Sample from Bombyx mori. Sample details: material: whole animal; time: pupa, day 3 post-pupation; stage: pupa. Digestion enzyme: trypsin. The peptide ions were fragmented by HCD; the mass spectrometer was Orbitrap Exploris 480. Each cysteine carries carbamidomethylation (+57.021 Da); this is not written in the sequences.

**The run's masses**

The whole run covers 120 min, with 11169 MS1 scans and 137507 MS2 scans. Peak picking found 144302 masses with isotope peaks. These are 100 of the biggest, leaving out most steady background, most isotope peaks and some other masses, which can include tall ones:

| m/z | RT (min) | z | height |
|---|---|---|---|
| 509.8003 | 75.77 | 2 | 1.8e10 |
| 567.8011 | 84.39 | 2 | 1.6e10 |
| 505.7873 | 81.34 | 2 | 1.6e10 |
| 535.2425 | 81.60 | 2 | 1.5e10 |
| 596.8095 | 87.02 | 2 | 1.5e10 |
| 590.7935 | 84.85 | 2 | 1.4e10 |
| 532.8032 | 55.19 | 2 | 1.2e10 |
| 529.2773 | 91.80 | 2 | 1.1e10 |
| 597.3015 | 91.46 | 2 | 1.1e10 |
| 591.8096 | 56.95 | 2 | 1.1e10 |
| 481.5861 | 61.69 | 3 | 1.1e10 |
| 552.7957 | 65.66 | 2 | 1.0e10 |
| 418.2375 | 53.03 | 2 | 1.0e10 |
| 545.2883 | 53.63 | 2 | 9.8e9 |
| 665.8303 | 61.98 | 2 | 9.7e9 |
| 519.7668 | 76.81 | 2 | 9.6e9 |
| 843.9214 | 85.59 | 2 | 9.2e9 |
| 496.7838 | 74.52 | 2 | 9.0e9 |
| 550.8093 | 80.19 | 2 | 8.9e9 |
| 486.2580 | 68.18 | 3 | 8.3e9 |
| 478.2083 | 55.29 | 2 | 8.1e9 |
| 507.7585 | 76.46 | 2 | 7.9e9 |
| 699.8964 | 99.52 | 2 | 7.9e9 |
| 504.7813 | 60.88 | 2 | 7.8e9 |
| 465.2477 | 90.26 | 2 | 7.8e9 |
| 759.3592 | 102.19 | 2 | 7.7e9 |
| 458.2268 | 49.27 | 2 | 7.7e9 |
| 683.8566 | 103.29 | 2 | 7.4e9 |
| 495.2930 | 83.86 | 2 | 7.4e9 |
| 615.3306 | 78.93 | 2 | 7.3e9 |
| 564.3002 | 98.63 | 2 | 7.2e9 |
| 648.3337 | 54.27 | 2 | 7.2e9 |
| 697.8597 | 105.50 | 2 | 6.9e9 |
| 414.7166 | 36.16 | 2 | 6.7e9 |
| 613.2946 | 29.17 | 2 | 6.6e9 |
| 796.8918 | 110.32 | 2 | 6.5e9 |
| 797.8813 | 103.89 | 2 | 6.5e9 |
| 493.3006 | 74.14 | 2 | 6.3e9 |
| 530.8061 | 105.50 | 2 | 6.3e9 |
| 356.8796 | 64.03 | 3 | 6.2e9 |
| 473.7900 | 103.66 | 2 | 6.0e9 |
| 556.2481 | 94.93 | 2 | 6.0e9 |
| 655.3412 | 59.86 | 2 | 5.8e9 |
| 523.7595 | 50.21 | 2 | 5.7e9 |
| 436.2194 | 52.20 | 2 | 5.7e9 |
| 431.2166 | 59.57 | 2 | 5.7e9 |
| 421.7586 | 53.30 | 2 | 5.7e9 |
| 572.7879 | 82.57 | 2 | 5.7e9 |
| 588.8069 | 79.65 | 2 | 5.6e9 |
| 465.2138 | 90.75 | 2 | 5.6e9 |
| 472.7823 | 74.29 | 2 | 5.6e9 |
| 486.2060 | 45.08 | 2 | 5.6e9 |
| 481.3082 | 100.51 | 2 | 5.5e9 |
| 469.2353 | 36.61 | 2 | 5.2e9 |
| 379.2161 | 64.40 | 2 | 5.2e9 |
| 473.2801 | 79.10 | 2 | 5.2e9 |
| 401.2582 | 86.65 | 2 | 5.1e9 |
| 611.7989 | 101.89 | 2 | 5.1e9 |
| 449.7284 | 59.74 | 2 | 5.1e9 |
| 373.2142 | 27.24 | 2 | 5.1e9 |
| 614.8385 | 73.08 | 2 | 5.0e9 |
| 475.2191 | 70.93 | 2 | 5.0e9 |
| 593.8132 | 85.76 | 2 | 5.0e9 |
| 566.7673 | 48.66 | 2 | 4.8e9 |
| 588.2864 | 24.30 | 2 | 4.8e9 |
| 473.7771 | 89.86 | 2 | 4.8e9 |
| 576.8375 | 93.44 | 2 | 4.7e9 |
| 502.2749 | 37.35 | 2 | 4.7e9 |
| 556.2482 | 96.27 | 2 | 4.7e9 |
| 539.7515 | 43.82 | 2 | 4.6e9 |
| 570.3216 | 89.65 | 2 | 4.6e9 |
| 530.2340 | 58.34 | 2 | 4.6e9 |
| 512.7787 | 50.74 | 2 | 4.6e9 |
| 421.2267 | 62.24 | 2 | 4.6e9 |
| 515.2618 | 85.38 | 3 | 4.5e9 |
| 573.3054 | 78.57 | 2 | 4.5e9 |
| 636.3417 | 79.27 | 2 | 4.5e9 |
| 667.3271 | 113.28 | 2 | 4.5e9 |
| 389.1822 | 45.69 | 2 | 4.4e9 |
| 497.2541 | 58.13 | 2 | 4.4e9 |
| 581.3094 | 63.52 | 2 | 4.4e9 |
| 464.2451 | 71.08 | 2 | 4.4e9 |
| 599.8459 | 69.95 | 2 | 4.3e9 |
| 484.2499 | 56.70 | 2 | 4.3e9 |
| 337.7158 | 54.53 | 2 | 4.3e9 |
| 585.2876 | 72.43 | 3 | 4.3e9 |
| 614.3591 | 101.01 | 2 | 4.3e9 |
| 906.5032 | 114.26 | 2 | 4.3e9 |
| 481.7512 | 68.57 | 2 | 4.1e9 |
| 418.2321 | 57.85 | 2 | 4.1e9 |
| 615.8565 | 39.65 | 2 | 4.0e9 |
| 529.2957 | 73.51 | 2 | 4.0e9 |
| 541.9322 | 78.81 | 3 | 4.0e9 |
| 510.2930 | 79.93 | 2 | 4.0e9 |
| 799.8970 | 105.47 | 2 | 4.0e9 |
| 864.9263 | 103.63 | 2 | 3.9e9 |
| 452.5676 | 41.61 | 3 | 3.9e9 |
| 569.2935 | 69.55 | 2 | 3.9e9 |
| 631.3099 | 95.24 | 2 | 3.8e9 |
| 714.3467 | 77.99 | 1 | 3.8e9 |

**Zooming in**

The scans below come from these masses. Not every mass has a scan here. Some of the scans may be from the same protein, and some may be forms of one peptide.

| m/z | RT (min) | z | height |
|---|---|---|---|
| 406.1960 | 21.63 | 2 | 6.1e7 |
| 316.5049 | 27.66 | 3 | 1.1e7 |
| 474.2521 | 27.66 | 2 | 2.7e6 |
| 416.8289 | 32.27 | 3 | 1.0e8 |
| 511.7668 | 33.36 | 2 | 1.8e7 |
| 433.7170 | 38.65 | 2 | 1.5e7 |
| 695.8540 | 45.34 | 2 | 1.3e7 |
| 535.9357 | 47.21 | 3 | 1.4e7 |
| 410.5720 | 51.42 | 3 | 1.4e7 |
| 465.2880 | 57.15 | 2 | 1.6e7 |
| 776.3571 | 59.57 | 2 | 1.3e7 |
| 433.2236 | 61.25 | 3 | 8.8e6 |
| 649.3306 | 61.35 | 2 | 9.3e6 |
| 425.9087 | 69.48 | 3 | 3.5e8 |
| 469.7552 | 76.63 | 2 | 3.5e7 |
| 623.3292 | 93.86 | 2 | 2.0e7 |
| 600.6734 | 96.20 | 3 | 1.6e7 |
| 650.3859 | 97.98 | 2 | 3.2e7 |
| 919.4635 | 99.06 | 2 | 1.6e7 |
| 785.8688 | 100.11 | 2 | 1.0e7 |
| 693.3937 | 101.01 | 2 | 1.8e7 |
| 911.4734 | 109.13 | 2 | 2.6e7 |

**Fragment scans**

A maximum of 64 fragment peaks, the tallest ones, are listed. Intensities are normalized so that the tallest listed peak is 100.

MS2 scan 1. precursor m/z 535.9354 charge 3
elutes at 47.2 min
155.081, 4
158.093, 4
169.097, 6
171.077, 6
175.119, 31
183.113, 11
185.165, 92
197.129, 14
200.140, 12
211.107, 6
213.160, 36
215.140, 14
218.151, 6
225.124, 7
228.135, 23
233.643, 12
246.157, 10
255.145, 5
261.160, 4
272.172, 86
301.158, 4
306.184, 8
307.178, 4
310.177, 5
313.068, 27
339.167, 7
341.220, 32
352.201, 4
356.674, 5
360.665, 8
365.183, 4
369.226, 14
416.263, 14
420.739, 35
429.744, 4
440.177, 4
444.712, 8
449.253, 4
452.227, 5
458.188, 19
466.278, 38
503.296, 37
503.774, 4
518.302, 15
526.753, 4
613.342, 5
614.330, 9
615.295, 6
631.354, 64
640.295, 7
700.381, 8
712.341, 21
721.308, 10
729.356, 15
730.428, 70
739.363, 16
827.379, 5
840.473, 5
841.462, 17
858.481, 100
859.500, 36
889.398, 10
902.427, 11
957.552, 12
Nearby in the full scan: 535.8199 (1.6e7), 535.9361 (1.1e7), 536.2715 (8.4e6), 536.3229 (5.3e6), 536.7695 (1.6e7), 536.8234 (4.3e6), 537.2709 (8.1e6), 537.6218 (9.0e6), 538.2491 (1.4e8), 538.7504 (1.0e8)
Interpretation: QWTAHGGPAYAPPPR
Confidence: probable
Other possibilities: none
Identified fragments:
- y(1)-17, 158.093
- y(1), 175.119
- y(4)^2+, 233.643
- y(2)-17, 255.145
- y(2), 272.172
- y(3)-17, 352.201
- b(7)-18^2+, 360.665
- y(3), 369.226
- b(9)-18^2+, 444.712
- y(4)-17, 449.253
- y(4), 466.278
- y(6), 700.381
- b(7)-17, 721.308
- b(9)-17, 889.398
Further peaks fit a co-eluting peptide: IVQVQSGIAR, 2+, precursor 535.82. Ions: b(2) 213.160, y(2) 246.157, b(3) 341.220, y(4) 416.263, y(5) 503.296, y(6) 631.354, y(7) 730.428, y(8) 858.481, y(9) 957.552

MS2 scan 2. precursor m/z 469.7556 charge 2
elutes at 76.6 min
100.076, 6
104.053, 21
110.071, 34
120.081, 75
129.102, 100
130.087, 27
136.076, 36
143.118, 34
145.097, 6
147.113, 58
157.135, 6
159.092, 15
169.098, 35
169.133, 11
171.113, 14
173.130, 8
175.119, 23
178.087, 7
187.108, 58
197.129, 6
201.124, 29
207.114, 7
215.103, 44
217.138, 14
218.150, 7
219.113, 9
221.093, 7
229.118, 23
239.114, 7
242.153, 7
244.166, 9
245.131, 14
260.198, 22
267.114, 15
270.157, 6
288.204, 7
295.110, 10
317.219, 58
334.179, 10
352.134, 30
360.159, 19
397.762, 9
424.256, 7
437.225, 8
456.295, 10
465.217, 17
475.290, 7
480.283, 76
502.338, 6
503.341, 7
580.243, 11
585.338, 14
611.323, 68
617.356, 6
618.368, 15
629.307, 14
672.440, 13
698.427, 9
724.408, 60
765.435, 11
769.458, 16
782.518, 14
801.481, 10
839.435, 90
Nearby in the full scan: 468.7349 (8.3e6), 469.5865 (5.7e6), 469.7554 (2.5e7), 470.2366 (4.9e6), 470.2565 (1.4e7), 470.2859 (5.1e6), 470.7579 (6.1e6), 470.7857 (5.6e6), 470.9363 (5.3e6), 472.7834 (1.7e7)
Interpretation: VDIMYGLK
Confidence: secure
Other possibilities: none
Identified fragments:
- Imm-M, 104.053
- y(1)-18, 129.102
- y(1)-17, 130.087
- Imm-Y, 136.076
- int. GL-28, 143.118
- y(1), 147.113
- int. GL, 171.113
- a(2), 187.108
- int. DI-28, 201.124
- b(2), 215.103
- int. IM-28, 217.138
- int. YG, 221.093
- int. DI, 229.118
- int. IM, 245.131
- y(2), 260.198
- int. MY, 295.110
- y(3), 317.219
- int. YGL, 334.179
- int. MYG, 352.134
- int. DIM, 360.159
- int. IMYG, 465.217
- y(4), 480.283
- y(5), 611.323
- y(6), 724.408
- y(7), 839.435

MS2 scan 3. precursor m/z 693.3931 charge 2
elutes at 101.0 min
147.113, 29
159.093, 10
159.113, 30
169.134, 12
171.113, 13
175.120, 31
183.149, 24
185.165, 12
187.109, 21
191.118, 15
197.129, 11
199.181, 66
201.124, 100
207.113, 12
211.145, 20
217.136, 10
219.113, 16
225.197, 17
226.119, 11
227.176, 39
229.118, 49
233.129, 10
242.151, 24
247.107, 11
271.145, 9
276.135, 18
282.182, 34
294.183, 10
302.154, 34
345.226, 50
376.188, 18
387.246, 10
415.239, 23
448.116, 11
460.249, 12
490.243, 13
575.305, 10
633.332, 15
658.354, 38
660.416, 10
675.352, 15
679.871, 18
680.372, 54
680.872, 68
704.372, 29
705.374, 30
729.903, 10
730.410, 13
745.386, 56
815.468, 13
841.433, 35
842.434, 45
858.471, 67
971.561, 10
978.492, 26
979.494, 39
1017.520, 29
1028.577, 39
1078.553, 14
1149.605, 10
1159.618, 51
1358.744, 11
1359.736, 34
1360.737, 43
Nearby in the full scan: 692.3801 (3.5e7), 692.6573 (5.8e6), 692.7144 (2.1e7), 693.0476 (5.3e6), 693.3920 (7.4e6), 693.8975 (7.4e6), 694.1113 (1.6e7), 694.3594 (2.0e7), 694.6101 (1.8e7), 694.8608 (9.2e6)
Interpretation: unassigned
A peptide near this m/z would explain some peaks: DLFAGLVPLAVHHAAAASSAR, 3+, precursor 692.05. Ions: y(1) 175.120, b(2) 229.118, b(3) 376.188, y(7) 633.332, y(8) 704.372, y(9) 841.433, y(10) 978.492

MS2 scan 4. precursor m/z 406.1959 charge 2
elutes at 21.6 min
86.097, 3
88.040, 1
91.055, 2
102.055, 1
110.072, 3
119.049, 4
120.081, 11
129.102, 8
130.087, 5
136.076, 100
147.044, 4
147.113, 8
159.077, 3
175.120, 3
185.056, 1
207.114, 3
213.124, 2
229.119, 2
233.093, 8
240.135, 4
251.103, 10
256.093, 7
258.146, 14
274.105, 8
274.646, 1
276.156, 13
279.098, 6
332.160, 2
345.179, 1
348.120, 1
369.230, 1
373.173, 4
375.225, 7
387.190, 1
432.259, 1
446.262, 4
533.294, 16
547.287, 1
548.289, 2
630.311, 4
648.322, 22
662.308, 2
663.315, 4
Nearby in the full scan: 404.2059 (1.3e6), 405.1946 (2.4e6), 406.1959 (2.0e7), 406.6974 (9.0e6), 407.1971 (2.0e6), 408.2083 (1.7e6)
Interpretation: YSDAEVK
Confidence: favoured
Other possibilities: YSDAVEK, outside chance
The peaks leave doubt about the order of one residue pair.
Identified fragments, assuming the first:
- Imm-D, 88.040
- Imm-E, 102.055
- y(1)-18, 129.102
- y(1)-17, 130.087
- Imm-Y, 136.076
- y(1), 147.113
- int. EV, 229.119
- b(2)-18, 233.093
- b(2), 251.103
- int. SDA-18, 256.093
- int. SDA, 274.105
- b(3)-18, 348.120
- y(3), 375.225
- y(4), 446.262
- y(6)-18, 630.311
- y(6), 648.322

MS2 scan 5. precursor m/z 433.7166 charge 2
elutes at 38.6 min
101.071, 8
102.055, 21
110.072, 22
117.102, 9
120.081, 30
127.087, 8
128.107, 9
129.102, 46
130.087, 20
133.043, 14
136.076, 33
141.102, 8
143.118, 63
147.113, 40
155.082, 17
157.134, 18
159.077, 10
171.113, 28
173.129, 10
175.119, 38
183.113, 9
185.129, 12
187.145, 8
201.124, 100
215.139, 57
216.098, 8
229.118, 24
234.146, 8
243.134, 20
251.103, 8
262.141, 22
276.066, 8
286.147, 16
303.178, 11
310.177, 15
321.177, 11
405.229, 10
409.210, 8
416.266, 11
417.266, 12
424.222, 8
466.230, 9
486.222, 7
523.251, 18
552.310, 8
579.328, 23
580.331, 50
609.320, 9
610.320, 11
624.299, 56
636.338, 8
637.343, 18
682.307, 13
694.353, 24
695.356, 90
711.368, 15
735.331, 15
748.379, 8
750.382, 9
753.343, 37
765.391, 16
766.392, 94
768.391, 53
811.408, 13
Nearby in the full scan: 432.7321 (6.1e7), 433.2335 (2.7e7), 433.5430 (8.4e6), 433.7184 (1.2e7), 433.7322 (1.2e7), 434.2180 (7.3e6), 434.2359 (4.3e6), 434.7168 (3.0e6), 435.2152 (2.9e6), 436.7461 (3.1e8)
Interpretation: LETGGFDK
Confidence: secure
Other possibilities: none
Identified fragments:
- Imm-E, 102.055
- Imm-F, 120.081
- y(1)-18, 129.102
- y(1)-17, 130.087
- y(1), 147.113
- a(2), 215.139
- int. TGG, 216.098
- b(2), 243.134
- y(2), 262.141
- y(3), 409.210
- y(4), 466.230
- y(5), 523.251
- y(6), 624.299
- y(7)-18, 735.331
- y(7), 753.343

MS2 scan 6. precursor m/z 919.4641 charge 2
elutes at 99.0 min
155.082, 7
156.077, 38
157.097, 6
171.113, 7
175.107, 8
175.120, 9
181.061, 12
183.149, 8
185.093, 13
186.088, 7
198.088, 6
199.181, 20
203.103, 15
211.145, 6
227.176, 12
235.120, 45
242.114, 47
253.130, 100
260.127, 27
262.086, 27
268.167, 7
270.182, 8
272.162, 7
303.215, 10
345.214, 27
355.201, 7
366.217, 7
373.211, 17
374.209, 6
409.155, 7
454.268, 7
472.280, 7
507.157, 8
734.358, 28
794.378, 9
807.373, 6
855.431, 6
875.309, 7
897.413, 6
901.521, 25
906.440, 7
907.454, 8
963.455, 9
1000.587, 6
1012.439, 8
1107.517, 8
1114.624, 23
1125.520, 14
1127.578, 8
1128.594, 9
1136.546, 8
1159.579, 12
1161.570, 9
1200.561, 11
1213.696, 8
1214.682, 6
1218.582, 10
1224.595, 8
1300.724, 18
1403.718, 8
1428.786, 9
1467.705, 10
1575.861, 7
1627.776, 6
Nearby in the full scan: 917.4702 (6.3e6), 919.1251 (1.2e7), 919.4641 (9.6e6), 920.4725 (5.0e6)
Interpretation: NM[Oxidation]FQSVNVGSLEQVIR at M+1
Confidence: probable
Other possibilities: none
Identified fragments:
- y(1), 175.120
- b(2)-64, 198.088
- b(2), 262.086
- b(3), 409.155
- y(8), 901.521
- y(9), 1000.587
- y(10), 1114.624
- y(11), 1213.696
- y(12), 1300.724
- y(13), 1428.786
- y(14), 1575.861

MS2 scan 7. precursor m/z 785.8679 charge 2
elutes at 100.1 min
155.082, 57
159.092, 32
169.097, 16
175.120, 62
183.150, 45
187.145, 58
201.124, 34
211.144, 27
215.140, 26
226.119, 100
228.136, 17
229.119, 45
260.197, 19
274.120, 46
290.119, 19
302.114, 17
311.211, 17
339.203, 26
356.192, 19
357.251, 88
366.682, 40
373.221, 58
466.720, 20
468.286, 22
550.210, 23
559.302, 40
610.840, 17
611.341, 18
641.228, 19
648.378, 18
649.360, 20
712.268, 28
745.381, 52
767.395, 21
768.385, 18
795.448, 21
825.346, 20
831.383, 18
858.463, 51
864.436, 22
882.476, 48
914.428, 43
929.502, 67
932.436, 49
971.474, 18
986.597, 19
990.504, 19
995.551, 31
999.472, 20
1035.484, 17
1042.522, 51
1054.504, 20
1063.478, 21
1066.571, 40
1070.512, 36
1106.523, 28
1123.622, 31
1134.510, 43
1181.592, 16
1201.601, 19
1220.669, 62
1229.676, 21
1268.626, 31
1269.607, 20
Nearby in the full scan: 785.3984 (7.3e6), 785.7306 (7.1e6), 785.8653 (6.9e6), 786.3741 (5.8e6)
Interpretation: no reliable match

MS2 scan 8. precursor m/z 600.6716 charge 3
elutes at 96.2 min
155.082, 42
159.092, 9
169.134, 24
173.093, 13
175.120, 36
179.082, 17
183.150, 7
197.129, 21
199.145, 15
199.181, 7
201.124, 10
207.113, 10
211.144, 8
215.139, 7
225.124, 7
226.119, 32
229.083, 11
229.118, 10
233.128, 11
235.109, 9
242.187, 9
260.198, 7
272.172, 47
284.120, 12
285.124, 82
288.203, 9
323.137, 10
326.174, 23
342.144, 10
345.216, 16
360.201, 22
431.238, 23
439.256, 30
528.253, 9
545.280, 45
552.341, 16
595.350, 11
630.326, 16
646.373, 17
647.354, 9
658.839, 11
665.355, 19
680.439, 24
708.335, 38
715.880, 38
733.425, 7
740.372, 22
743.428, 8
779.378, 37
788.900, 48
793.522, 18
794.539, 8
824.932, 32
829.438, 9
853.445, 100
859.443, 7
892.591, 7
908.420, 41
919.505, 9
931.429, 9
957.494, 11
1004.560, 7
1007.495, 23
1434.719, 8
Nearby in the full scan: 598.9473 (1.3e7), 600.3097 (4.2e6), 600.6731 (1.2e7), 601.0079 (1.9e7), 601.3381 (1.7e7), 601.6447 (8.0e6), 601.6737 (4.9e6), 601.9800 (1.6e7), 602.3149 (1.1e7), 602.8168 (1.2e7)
Interpretation: IKPVELIVEAYNAGQR
Confidence: secure
Other possibilities: none
Identified fragments:
- y(1), 175.120
- b(4)-17^2+, 211.144
- b(2), 242.187
- int. PVE, 326.174
- y(3), 360.201
- y(4), 431.238
- int. PVEL, 439.256
- y(5)-17, 528.253
- y(5), 545.280
- int. PVELI, 552.341
- b(6), 680.439
- y(7), 779.378
- b(7), 793.522
- b(8), 892.591
- y(8), 908.420
- y(9), 1007.495

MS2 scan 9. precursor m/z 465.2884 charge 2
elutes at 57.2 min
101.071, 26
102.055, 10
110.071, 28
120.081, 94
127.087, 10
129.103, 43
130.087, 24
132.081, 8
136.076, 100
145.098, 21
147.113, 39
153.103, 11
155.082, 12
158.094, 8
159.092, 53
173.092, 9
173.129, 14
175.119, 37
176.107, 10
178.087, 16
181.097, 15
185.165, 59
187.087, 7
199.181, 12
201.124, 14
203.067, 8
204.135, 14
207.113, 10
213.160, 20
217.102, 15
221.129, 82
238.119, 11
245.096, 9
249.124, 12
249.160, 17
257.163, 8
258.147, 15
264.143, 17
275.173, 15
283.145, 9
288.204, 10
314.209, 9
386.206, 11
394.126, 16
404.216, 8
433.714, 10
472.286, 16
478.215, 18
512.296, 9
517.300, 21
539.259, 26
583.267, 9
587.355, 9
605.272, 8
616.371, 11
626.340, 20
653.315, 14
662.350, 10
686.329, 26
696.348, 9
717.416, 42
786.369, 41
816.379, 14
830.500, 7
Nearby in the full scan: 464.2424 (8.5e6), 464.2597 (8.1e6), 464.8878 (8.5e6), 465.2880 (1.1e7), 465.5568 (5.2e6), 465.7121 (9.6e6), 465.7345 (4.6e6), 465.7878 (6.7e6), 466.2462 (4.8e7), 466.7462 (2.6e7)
Interpretation: VLTVLEQK
Confidence: secure
Other possibilities: none
Identified fragments:
- Imm-Q, 101.071
- Imm-E, 102.055
- y(1)-18, 129.103
- y(1)-17, 130.087
- y(1), 147.113
- a(2), 185.165
- b(2), 213.160
- y(2)-18, 257.163
- y(2)-17, 258.147
- y(2), 275.173
- b(3), 314.209
- y(3)-18, 386.206
- y(3), 404.216
- y(4), 517.300
- y(5), 616.371
- y(6), 717.416
- y(7), 830.500

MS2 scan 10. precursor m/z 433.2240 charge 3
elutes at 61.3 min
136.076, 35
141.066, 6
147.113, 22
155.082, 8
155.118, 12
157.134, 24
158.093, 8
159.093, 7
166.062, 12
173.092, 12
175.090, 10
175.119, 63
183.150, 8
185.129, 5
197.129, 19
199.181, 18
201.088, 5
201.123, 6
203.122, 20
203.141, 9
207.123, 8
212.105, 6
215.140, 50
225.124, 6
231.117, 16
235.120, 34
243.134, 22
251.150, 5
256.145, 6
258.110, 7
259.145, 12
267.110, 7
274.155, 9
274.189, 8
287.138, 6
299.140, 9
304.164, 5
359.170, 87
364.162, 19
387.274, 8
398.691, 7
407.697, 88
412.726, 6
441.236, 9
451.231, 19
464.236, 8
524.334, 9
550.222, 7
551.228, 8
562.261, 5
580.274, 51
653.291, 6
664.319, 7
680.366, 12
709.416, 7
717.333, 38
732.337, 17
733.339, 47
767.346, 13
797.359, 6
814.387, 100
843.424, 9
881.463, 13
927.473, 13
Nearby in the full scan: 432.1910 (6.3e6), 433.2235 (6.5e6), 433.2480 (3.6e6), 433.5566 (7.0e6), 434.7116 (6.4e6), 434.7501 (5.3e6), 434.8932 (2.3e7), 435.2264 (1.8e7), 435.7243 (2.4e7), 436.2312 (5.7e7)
Interpretation: GAEILPHEFER
Confidence: secure
Other possibilities: none
Identified fragments:
- y(1)-17, 158.093
- int. AE-28, 173.092
- y(1), 175.119
- int. AE, 201.088
- int. PH-28, 207.123
- int. EI-28, 215.140
- int. EI-18, 225.124
- int. PH, 235.120
- int. EI, 243.134
- b(3), 258.110
- int. HE, 267.110
- y(2)-17, 287.138
- y(2), 304.164
- y(5)^2+, 359.170
- int. PHE, 364.162
- y(6)-18^2+, 398.691
- y(6)^2+, 407.697
- y(3), 451.231
- y(7)^2+, 464.236
- y(4)-18, 562.261
- y(4), 580.274
- y(5), 717.333
- y(6)-17, 797.359
- y(6), 814.387
- y(7), 927.473

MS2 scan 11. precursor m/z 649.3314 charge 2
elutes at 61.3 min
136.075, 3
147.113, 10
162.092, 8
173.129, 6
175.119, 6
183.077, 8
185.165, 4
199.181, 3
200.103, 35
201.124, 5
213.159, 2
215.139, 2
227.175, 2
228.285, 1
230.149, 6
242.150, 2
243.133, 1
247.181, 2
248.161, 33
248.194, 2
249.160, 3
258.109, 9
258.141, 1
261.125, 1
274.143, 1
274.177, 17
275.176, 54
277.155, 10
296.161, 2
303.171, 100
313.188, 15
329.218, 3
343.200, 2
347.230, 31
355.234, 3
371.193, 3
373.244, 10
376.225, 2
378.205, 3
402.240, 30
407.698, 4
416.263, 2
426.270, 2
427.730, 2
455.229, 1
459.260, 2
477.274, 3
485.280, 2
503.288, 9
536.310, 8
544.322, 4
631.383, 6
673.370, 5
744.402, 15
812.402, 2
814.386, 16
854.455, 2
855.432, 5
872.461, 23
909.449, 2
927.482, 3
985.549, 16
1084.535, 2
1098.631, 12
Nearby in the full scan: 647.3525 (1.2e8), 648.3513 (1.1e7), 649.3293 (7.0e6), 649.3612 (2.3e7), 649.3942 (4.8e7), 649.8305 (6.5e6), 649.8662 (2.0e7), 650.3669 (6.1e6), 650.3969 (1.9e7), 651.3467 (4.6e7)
The same neutral mass as scan 10, at another charge and at about the same time. Recurring here: that scan's b(3), y(1), y(6) and y(6)^2+.
Interpretation: GAEILPHEFER
Confidence: probable
Other possibilities: none
Identified fragments:
- y(1), 175.119
- b(3), 258.109
- a(4), 343.200
- b(4), 371.193
- y(6)^2+, 407.698
- y(7)-18^2+, 455.229
- y(6), 814.386
Further peaks fit a co-eluting peptide: AQLLQAEQQLR, 2+, precursor 649.36. Ions: b(2) 200.103, b(3) 313.188, y(3) 416.263, b(4) 426.270, y(4) 544.322, y(6) 744.402, y(7) 872.461, y(8) 985.549, y(9) 1098.631

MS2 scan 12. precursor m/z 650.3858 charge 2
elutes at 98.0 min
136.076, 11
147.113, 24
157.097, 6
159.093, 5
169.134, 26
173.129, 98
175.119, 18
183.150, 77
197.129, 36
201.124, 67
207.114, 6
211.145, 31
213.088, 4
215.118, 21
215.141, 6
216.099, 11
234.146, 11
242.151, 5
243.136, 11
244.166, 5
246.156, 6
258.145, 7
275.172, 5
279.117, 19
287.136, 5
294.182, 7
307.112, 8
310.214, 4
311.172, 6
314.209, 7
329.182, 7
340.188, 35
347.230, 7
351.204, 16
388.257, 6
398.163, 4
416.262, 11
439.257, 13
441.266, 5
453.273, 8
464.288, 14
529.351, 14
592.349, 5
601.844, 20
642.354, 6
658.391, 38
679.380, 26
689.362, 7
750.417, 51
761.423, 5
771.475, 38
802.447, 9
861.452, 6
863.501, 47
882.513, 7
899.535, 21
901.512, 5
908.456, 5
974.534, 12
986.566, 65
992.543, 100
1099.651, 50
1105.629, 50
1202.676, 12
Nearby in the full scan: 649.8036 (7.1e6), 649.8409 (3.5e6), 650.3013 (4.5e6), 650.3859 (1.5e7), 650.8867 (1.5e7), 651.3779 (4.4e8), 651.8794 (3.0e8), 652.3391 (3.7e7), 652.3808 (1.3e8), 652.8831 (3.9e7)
Interpretation: TVLSQIEIAVAR
Confidence: secure
Other possibilities: none
Identified fragments:
- a(2), 173.129
- y(1), 175.119
- b(2), 201.124
- int. AVA, 242.151
- y(2), 246.156
- int. LSQ-18, 311.172
- b(3), 314.209
- int. LSQ, 329.182
- y(4), 416.262
- y(8)-18^2+, 441.266
- y(5), 529.351
- y(6), 658.391
- y(7), 771.475
- y(8)-17, 882.513
- y(8), 899.535
- y(9), 986.566
- y(10), 1099.651

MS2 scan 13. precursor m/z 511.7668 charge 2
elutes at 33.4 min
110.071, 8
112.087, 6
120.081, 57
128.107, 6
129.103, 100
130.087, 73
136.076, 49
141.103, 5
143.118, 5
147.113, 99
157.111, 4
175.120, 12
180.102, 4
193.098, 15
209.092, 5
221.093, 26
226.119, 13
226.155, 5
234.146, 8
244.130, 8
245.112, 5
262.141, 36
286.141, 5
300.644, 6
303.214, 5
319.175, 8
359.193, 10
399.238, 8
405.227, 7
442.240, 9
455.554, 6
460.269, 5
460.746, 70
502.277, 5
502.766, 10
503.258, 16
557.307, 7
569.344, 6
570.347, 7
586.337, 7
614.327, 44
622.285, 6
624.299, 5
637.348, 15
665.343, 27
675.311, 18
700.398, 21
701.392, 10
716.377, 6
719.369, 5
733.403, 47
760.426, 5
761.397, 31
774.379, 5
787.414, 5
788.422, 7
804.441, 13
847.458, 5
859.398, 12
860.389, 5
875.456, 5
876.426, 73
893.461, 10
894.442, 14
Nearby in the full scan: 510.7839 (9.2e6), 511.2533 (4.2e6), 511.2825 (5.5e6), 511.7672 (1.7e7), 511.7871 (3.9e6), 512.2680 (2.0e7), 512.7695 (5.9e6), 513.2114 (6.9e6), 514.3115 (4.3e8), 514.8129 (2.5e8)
Relative to scan 5, the neutral mass is about 156.10 Da heavier. Recurring here: that scan's y(1), y(2) and y(6). Moved by the same mass: that scan's b(2) to 399.238 (b(3) here).
Interpretation: RLETGGFDK
Confidence: secure
Other possibilities: none
Identified fragments:
- Imm-R-17, 112.087
- Imm-F, 120.081
- y(1)-18, 129.103
- y(1)-17, 130.087
- y(1), 147.113
- y(2)-18, 244.130
- y(2)-17, 245.112
- y(2), 262.141
- b(3), 399.238
- precursor-18^2+, 502.766
- precursor-17^2+, 503.258
- b(5), 557.307
- a(6), 586.337
- b(6), 614.327
- y(6), 624.299
- a(7), 733.403
- b(7), 761.397
- b(8)-17, 859.398
- b(8), 876.426

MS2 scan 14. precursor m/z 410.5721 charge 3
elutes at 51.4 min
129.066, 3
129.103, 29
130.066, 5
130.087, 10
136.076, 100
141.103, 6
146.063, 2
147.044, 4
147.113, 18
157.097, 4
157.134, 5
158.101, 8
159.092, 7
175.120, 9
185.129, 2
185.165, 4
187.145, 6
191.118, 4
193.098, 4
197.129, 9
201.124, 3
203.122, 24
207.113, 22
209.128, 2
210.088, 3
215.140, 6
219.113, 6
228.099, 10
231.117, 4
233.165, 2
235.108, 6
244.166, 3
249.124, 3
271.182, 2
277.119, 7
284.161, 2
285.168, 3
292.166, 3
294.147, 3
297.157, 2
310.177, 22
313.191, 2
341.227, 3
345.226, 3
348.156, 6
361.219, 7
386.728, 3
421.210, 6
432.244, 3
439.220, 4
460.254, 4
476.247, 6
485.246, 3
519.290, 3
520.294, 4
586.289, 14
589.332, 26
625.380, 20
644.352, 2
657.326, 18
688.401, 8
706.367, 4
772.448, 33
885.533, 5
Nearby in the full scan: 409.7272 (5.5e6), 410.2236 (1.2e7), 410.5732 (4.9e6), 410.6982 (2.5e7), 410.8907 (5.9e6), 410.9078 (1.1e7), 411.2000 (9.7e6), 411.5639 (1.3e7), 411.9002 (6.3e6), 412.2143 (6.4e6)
Interpretation: VGSTIFGARPPK
Confidence: secure
Other possibilities: none
Identified fragments:
- a(2), 129.103
- y(1)-17, 130.087
- y(1), 147.113
- b(2), 157.097
- y(2), 244.166
- int. GAR, 285.168
- y(6)^2+, 313.191
- y(7)^2+, 386.728
- y(6), 625.380
- y(7), 772.448
- y(8), 885.533

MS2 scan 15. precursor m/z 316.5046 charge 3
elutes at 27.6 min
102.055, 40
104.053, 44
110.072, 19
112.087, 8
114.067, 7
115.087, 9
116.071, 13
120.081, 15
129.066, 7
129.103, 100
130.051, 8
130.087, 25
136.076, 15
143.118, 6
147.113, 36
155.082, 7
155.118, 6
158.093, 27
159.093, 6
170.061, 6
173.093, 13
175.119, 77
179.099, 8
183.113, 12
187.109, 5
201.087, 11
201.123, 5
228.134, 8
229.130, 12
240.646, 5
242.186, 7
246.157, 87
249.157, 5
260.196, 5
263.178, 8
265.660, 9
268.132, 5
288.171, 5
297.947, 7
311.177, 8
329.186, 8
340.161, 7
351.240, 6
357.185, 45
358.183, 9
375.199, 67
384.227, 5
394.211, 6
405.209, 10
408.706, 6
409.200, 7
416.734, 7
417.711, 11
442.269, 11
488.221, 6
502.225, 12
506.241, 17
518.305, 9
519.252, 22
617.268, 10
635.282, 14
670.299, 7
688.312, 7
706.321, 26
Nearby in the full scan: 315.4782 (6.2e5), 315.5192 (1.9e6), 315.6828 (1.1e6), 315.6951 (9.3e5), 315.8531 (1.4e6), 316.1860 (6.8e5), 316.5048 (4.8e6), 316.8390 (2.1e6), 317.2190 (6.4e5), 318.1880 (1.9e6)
Interpretation: LKAEMEAR
Confidence: secure
Other possibilities: none
Identified fragments:
- Imm-E, 102.055
- Imm-M, 104.053
- Imm-R-17, 112.087
- y(1)-17, 158.093
- int. AE-28, 173.093
- y(1), 175.119
- y(3)-18^2+, 179.099
- int. AE, 201.087
- y(2)-17, 229.130
- b(2), 242.186
- y(2), 246.157
- y(3)-18, 357.185
- y(3), 375.199
- y(7)-18^2+, 408.706
- y(7)-17^2+, 409.200
- y(7)^2+, 417.711
- b(4), 442.269
- y(4), 506.241
- y(5)-18, 617.268
- y(5), 635.282
- y(6)-18, 688.312
- y(6), 706.321

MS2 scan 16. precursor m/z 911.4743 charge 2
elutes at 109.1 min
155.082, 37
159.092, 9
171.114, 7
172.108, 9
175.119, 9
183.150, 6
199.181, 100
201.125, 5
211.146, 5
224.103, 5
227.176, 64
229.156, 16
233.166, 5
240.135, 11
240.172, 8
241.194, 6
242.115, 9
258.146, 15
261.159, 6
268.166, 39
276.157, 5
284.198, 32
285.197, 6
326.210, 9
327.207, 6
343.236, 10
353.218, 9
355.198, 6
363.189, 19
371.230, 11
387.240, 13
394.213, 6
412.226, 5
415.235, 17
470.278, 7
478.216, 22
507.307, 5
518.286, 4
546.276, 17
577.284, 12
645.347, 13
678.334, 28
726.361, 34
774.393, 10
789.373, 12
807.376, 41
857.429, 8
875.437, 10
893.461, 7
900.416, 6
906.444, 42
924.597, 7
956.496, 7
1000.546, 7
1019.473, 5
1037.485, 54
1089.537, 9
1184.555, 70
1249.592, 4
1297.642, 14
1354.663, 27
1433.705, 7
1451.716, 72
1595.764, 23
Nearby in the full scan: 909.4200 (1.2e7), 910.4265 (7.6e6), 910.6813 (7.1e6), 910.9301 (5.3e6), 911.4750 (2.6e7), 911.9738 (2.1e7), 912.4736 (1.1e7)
Interpretation: LLGSPGLFMVETVDSEK
Confidence: secure
Other possibilities: none
Identified fragments:
- int. PG, 155.082
- int. LG, 171.114
- a(2), 199.181
- int. TV, 201.125
- int. GSP-18, 224.103
- b(2), 227.176
- int. LF-28, 233.166
- int. GSP, 242.115
- y(2)-18, 258.146
- int. LF, 261.159
- int. PGL, 268.166
- y(2), 276.157
- b(3), 284.198
- a(4), 343.236
- b(4)-18, 353.218
- int. LGSP, 355.198
- y(3), 363.189
- b(4), 371.230
- int. PGLF, 415.235
- y(4), 478.216
- int. PGLFM, 546.276
- y(5), 577.284
- int. PGLFMV, 645.347
- y(6), 678.334
- y(13)^2+, 726.361
- y(7)-18, 789.373
- y(7), 807.376
- y(8), 906.444
- y(9)-18, 1019.473
- y(9), 1037.485
- y(10), 1184.555
- y(11), 1297.642
- y(12), 1354.663
- y(13)-18, 1433.705
- y(13), 1451.716
- y(15), 1595.764

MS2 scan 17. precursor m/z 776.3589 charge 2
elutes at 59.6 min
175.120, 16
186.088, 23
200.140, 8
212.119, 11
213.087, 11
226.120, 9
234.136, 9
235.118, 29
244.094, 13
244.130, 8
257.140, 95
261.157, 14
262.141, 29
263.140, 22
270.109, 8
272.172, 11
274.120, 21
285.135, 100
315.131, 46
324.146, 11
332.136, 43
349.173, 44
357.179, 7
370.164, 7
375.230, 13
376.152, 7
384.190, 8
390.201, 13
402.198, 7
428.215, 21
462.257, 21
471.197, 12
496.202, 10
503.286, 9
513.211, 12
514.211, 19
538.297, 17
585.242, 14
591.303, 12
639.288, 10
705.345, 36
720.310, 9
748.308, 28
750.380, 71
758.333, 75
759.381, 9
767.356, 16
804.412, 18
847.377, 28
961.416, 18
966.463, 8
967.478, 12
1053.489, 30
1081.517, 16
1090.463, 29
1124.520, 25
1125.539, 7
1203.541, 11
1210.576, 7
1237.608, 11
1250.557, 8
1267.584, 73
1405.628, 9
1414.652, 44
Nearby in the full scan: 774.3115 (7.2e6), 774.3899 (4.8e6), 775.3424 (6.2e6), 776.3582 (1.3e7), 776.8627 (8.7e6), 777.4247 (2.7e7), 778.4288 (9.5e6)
Interpretation: HFGENYVNELSDK
Confidence: secure
Other possibilities: none
Identified fragments:
- int. EN, 244.094
- y(2)-18, 244.130
- a(2), 257.140
- y(2), 262.141
- int. YV, 263.140
- b(2), 285.135
- b(3)-18, 324.146
- y(3), 349.173
- int. NEL, 357.179
- y(4), 462.257
- b(4), 471.197
- b(5), 585.242
- y(5), 591.303
- y(6), 705.345
- a(6), 720.310
- b(6), 748.308
- precursor-18^2+, 767.356
- y(7), 804.412
- b(7), 847.377
- b(8), 961.416
- y(8), 967.478
- y(9), 1081.517
- b(9), 1090.463
- b(10), 1203.541
- y(11)-17, 1250.557
- y(11), 1267.584
- y(12), 1414.652

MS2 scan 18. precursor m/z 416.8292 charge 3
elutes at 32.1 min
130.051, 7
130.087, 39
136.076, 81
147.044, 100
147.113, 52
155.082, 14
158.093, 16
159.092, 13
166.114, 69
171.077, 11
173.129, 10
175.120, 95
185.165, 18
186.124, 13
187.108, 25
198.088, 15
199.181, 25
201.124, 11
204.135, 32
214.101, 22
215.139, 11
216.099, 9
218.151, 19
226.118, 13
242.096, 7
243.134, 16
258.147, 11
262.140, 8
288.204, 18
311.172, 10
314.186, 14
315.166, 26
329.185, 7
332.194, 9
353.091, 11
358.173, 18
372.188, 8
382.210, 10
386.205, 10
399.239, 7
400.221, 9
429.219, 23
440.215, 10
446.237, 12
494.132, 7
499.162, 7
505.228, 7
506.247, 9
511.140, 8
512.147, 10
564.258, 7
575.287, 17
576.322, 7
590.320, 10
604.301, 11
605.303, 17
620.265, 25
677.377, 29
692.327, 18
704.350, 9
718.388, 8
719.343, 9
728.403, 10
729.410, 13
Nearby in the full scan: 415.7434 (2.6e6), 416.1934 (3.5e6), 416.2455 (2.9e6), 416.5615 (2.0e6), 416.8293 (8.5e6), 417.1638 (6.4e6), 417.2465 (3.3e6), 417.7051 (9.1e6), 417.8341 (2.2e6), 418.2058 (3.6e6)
Interpretation: unknown

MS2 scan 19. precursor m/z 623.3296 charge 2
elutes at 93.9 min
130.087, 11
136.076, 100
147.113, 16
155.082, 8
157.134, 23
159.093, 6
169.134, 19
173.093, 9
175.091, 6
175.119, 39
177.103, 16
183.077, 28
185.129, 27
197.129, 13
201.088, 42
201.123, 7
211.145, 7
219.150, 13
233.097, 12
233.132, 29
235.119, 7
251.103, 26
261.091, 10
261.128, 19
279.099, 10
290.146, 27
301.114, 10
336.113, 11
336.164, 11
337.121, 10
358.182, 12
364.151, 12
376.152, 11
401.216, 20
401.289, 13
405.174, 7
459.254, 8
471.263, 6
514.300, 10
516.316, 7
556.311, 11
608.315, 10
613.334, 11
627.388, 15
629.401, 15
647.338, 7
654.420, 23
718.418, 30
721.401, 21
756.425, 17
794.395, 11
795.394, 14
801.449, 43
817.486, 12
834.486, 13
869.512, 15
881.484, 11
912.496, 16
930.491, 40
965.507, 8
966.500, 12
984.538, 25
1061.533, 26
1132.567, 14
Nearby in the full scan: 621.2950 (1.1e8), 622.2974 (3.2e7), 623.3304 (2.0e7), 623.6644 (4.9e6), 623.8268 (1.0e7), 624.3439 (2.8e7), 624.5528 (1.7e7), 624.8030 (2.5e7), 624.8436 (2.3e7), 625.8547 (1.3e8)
Interpretation: LAMEGDIDLLR
Confidence: secure
Other possibilities: none
Identified fragments:
- a(2), 157.134
- y(1), 175.119
- b(2), 185.129
- y(3), 401.289
- y(4), 516.316
- y(5), 629.401
- y(7), 801.449
- y(8), 930.491
- y(9), 1061.533
- y(10), 1132.567

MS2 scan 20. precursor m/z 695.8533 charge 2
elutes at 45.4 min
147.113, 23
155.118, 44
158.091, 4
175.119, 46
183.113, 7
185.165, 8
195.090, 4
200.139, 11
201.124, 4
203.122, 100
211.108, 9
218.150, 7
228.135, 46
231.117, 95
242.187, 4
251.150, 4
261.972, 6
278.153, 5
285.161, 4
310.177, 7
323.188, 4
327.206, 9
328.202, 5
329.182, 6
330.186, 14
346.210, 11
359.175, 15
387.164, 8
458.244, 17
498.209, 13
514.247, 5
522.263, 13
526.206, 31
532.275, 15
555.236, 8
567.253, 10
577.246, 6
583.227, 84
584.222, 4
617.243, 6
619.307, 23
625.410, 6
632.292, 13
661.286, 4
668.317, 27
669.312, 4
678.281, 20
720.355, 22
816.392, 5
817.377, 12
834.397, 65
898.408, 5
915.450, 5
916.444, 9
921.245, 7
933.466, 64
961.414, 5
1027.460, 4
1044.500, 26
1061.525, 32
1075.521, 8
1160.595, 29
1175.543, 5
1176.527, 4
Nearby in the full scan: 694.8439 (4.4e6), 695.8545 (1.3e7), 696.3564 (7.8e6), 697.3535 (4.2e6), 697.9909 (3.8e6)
Interpretation: VMVQVNTSGEQAK
Confidence: secure
Other possibilities: none
Identified fragments:
- y(1), 147.113
- y(2)-18, 200.139
- y(2)-17, 201.124
- a(2), 203.122
- y(2), 218.150
- int. VQ, 228.135
- b(2), 231.117
- int. VQV, 327.206
- y(3)-18, 328.202
- y(3)-17, 329.182
- b(3), 330.186
- y(3), 346.210
- int. MVQ, 359.175
- b(4), 458.244
- y(10)-18^2+, 522.263
- y(5), 532.275
- y(6), 619.307
- y(7), 720.355
- y(8)-18, 816.392
- y(8)-17, 817.377
- y(8), 834.397
- y(9)-18, 915.450
- y(9), 933.466
- y(10)-17, 1044.500
- y(10), 1061.525
- y(11), 1160.595

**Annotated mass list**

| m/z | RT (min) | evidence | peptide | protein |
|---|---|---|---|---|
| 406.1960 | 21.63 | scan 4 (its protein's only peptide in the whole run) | YSDAEVK (uncertain) | Cytochrome P450 (A0A8R2C609), if the peptide is right (rests on one peptide) |
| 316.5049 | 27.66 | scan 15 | LKAEMEAR | Myosin heavy chain 95F (A0A8R2LWN9) |
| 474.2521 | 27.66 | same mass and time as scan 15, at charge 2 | LKAEMEAR | Myosin heavy chain 95F (A0A8R2LWN9) |
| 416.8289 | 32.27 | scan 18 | unlabelled | - |
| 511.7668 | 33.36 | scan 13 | RLETGGFDK | Barrier-to-autointegration factor-like protein (A0A8R2ALX7) |
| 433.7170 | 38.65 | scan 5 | LETGGFDK | Barrier-to-autointegration factor-like protein (A0A8R2ALX7) |
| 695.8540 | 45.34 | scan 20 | VMVQVNTSGEQAK | Pyridoxal phosphate homeostasis protein (Q2F662) |
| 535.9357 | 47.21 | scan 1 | QWTAHGGPAYAPPPR | Myosin heavy chain 95F (A0A8R2LWN9) |
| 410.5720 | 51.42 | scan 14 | VGSTIFGARPPK | Pyridoxal phosphate homeostasis protein (Q2F662) |
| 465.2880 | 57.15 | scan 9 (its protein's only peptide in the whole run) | VLTVLEQK | cactus (rests on one peptide) |
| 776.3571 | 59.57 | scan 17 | HFGENYVNELSDK | Pyridoxal phosphate homeostasis protein (Q2F662) |
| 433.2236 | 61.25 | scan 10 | GAEILPHEFER | Myosin heavy chain 95F (A0A8R2LWN9) |
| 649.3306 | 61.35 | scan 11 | GAEILPHEFER | Myosin heavy chain 95F (A0A8R2LWN9) |
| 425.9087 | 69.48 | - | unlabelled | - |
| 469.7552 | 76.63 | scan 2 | VDIMYGLK | Pyridoxal phosphate homeostasis protein (Q2F662) |
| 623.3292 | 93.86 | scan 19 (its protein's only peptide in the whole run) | LAMEGDIDLLR | Acyl-coenzyme A oxidase (A0A8R2R0K6) (rests on one peptide) |
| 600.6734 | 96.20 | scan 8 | IKPVELIVEAYNAGQR | Pyridoxal phosphate homeostasis protein (Q2F662) |
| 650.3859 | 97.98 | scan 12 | TVLSQIEIAVAR | Pyridoxal phosphate homeostasis protein (Q2F662) |
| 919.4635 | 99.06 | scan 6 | NM[Oxidation]FQSVNVGSLEQVIR at M+1 | - |
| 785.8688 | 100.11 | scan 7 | unlabelled | - |
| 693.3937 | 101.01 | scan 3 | unlabelled | - |
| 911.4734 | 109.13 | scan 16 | LLGSPGLFMVETVDSEK | Pyridoxal phosphate homeostasis protein (Q2F662) |

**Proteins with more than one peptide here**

- Scans 1, 10, 11 and 15: 3 peptides of Myosin heavy chain 95F (A0A8R2LWN9). These scans cover residues 957-964 and 1208-1233 of its 1233 residues.
- Scans 2, 8, 12, 14, 16, 17 and 20: 7 peptides of Pyridoxal phosphate homeostasis protein (693086, Q2F662). These scans cover residues 17-36, 54-82, 111-127, 148-160 and 249-260 of its 262 residues.
- Scans 5 and 13: 2 peptides of Barrier-to-autointegration factor-like protein (101742097, A0A8R2ALX7). These scans cover residues 34-42 of its 90 residues.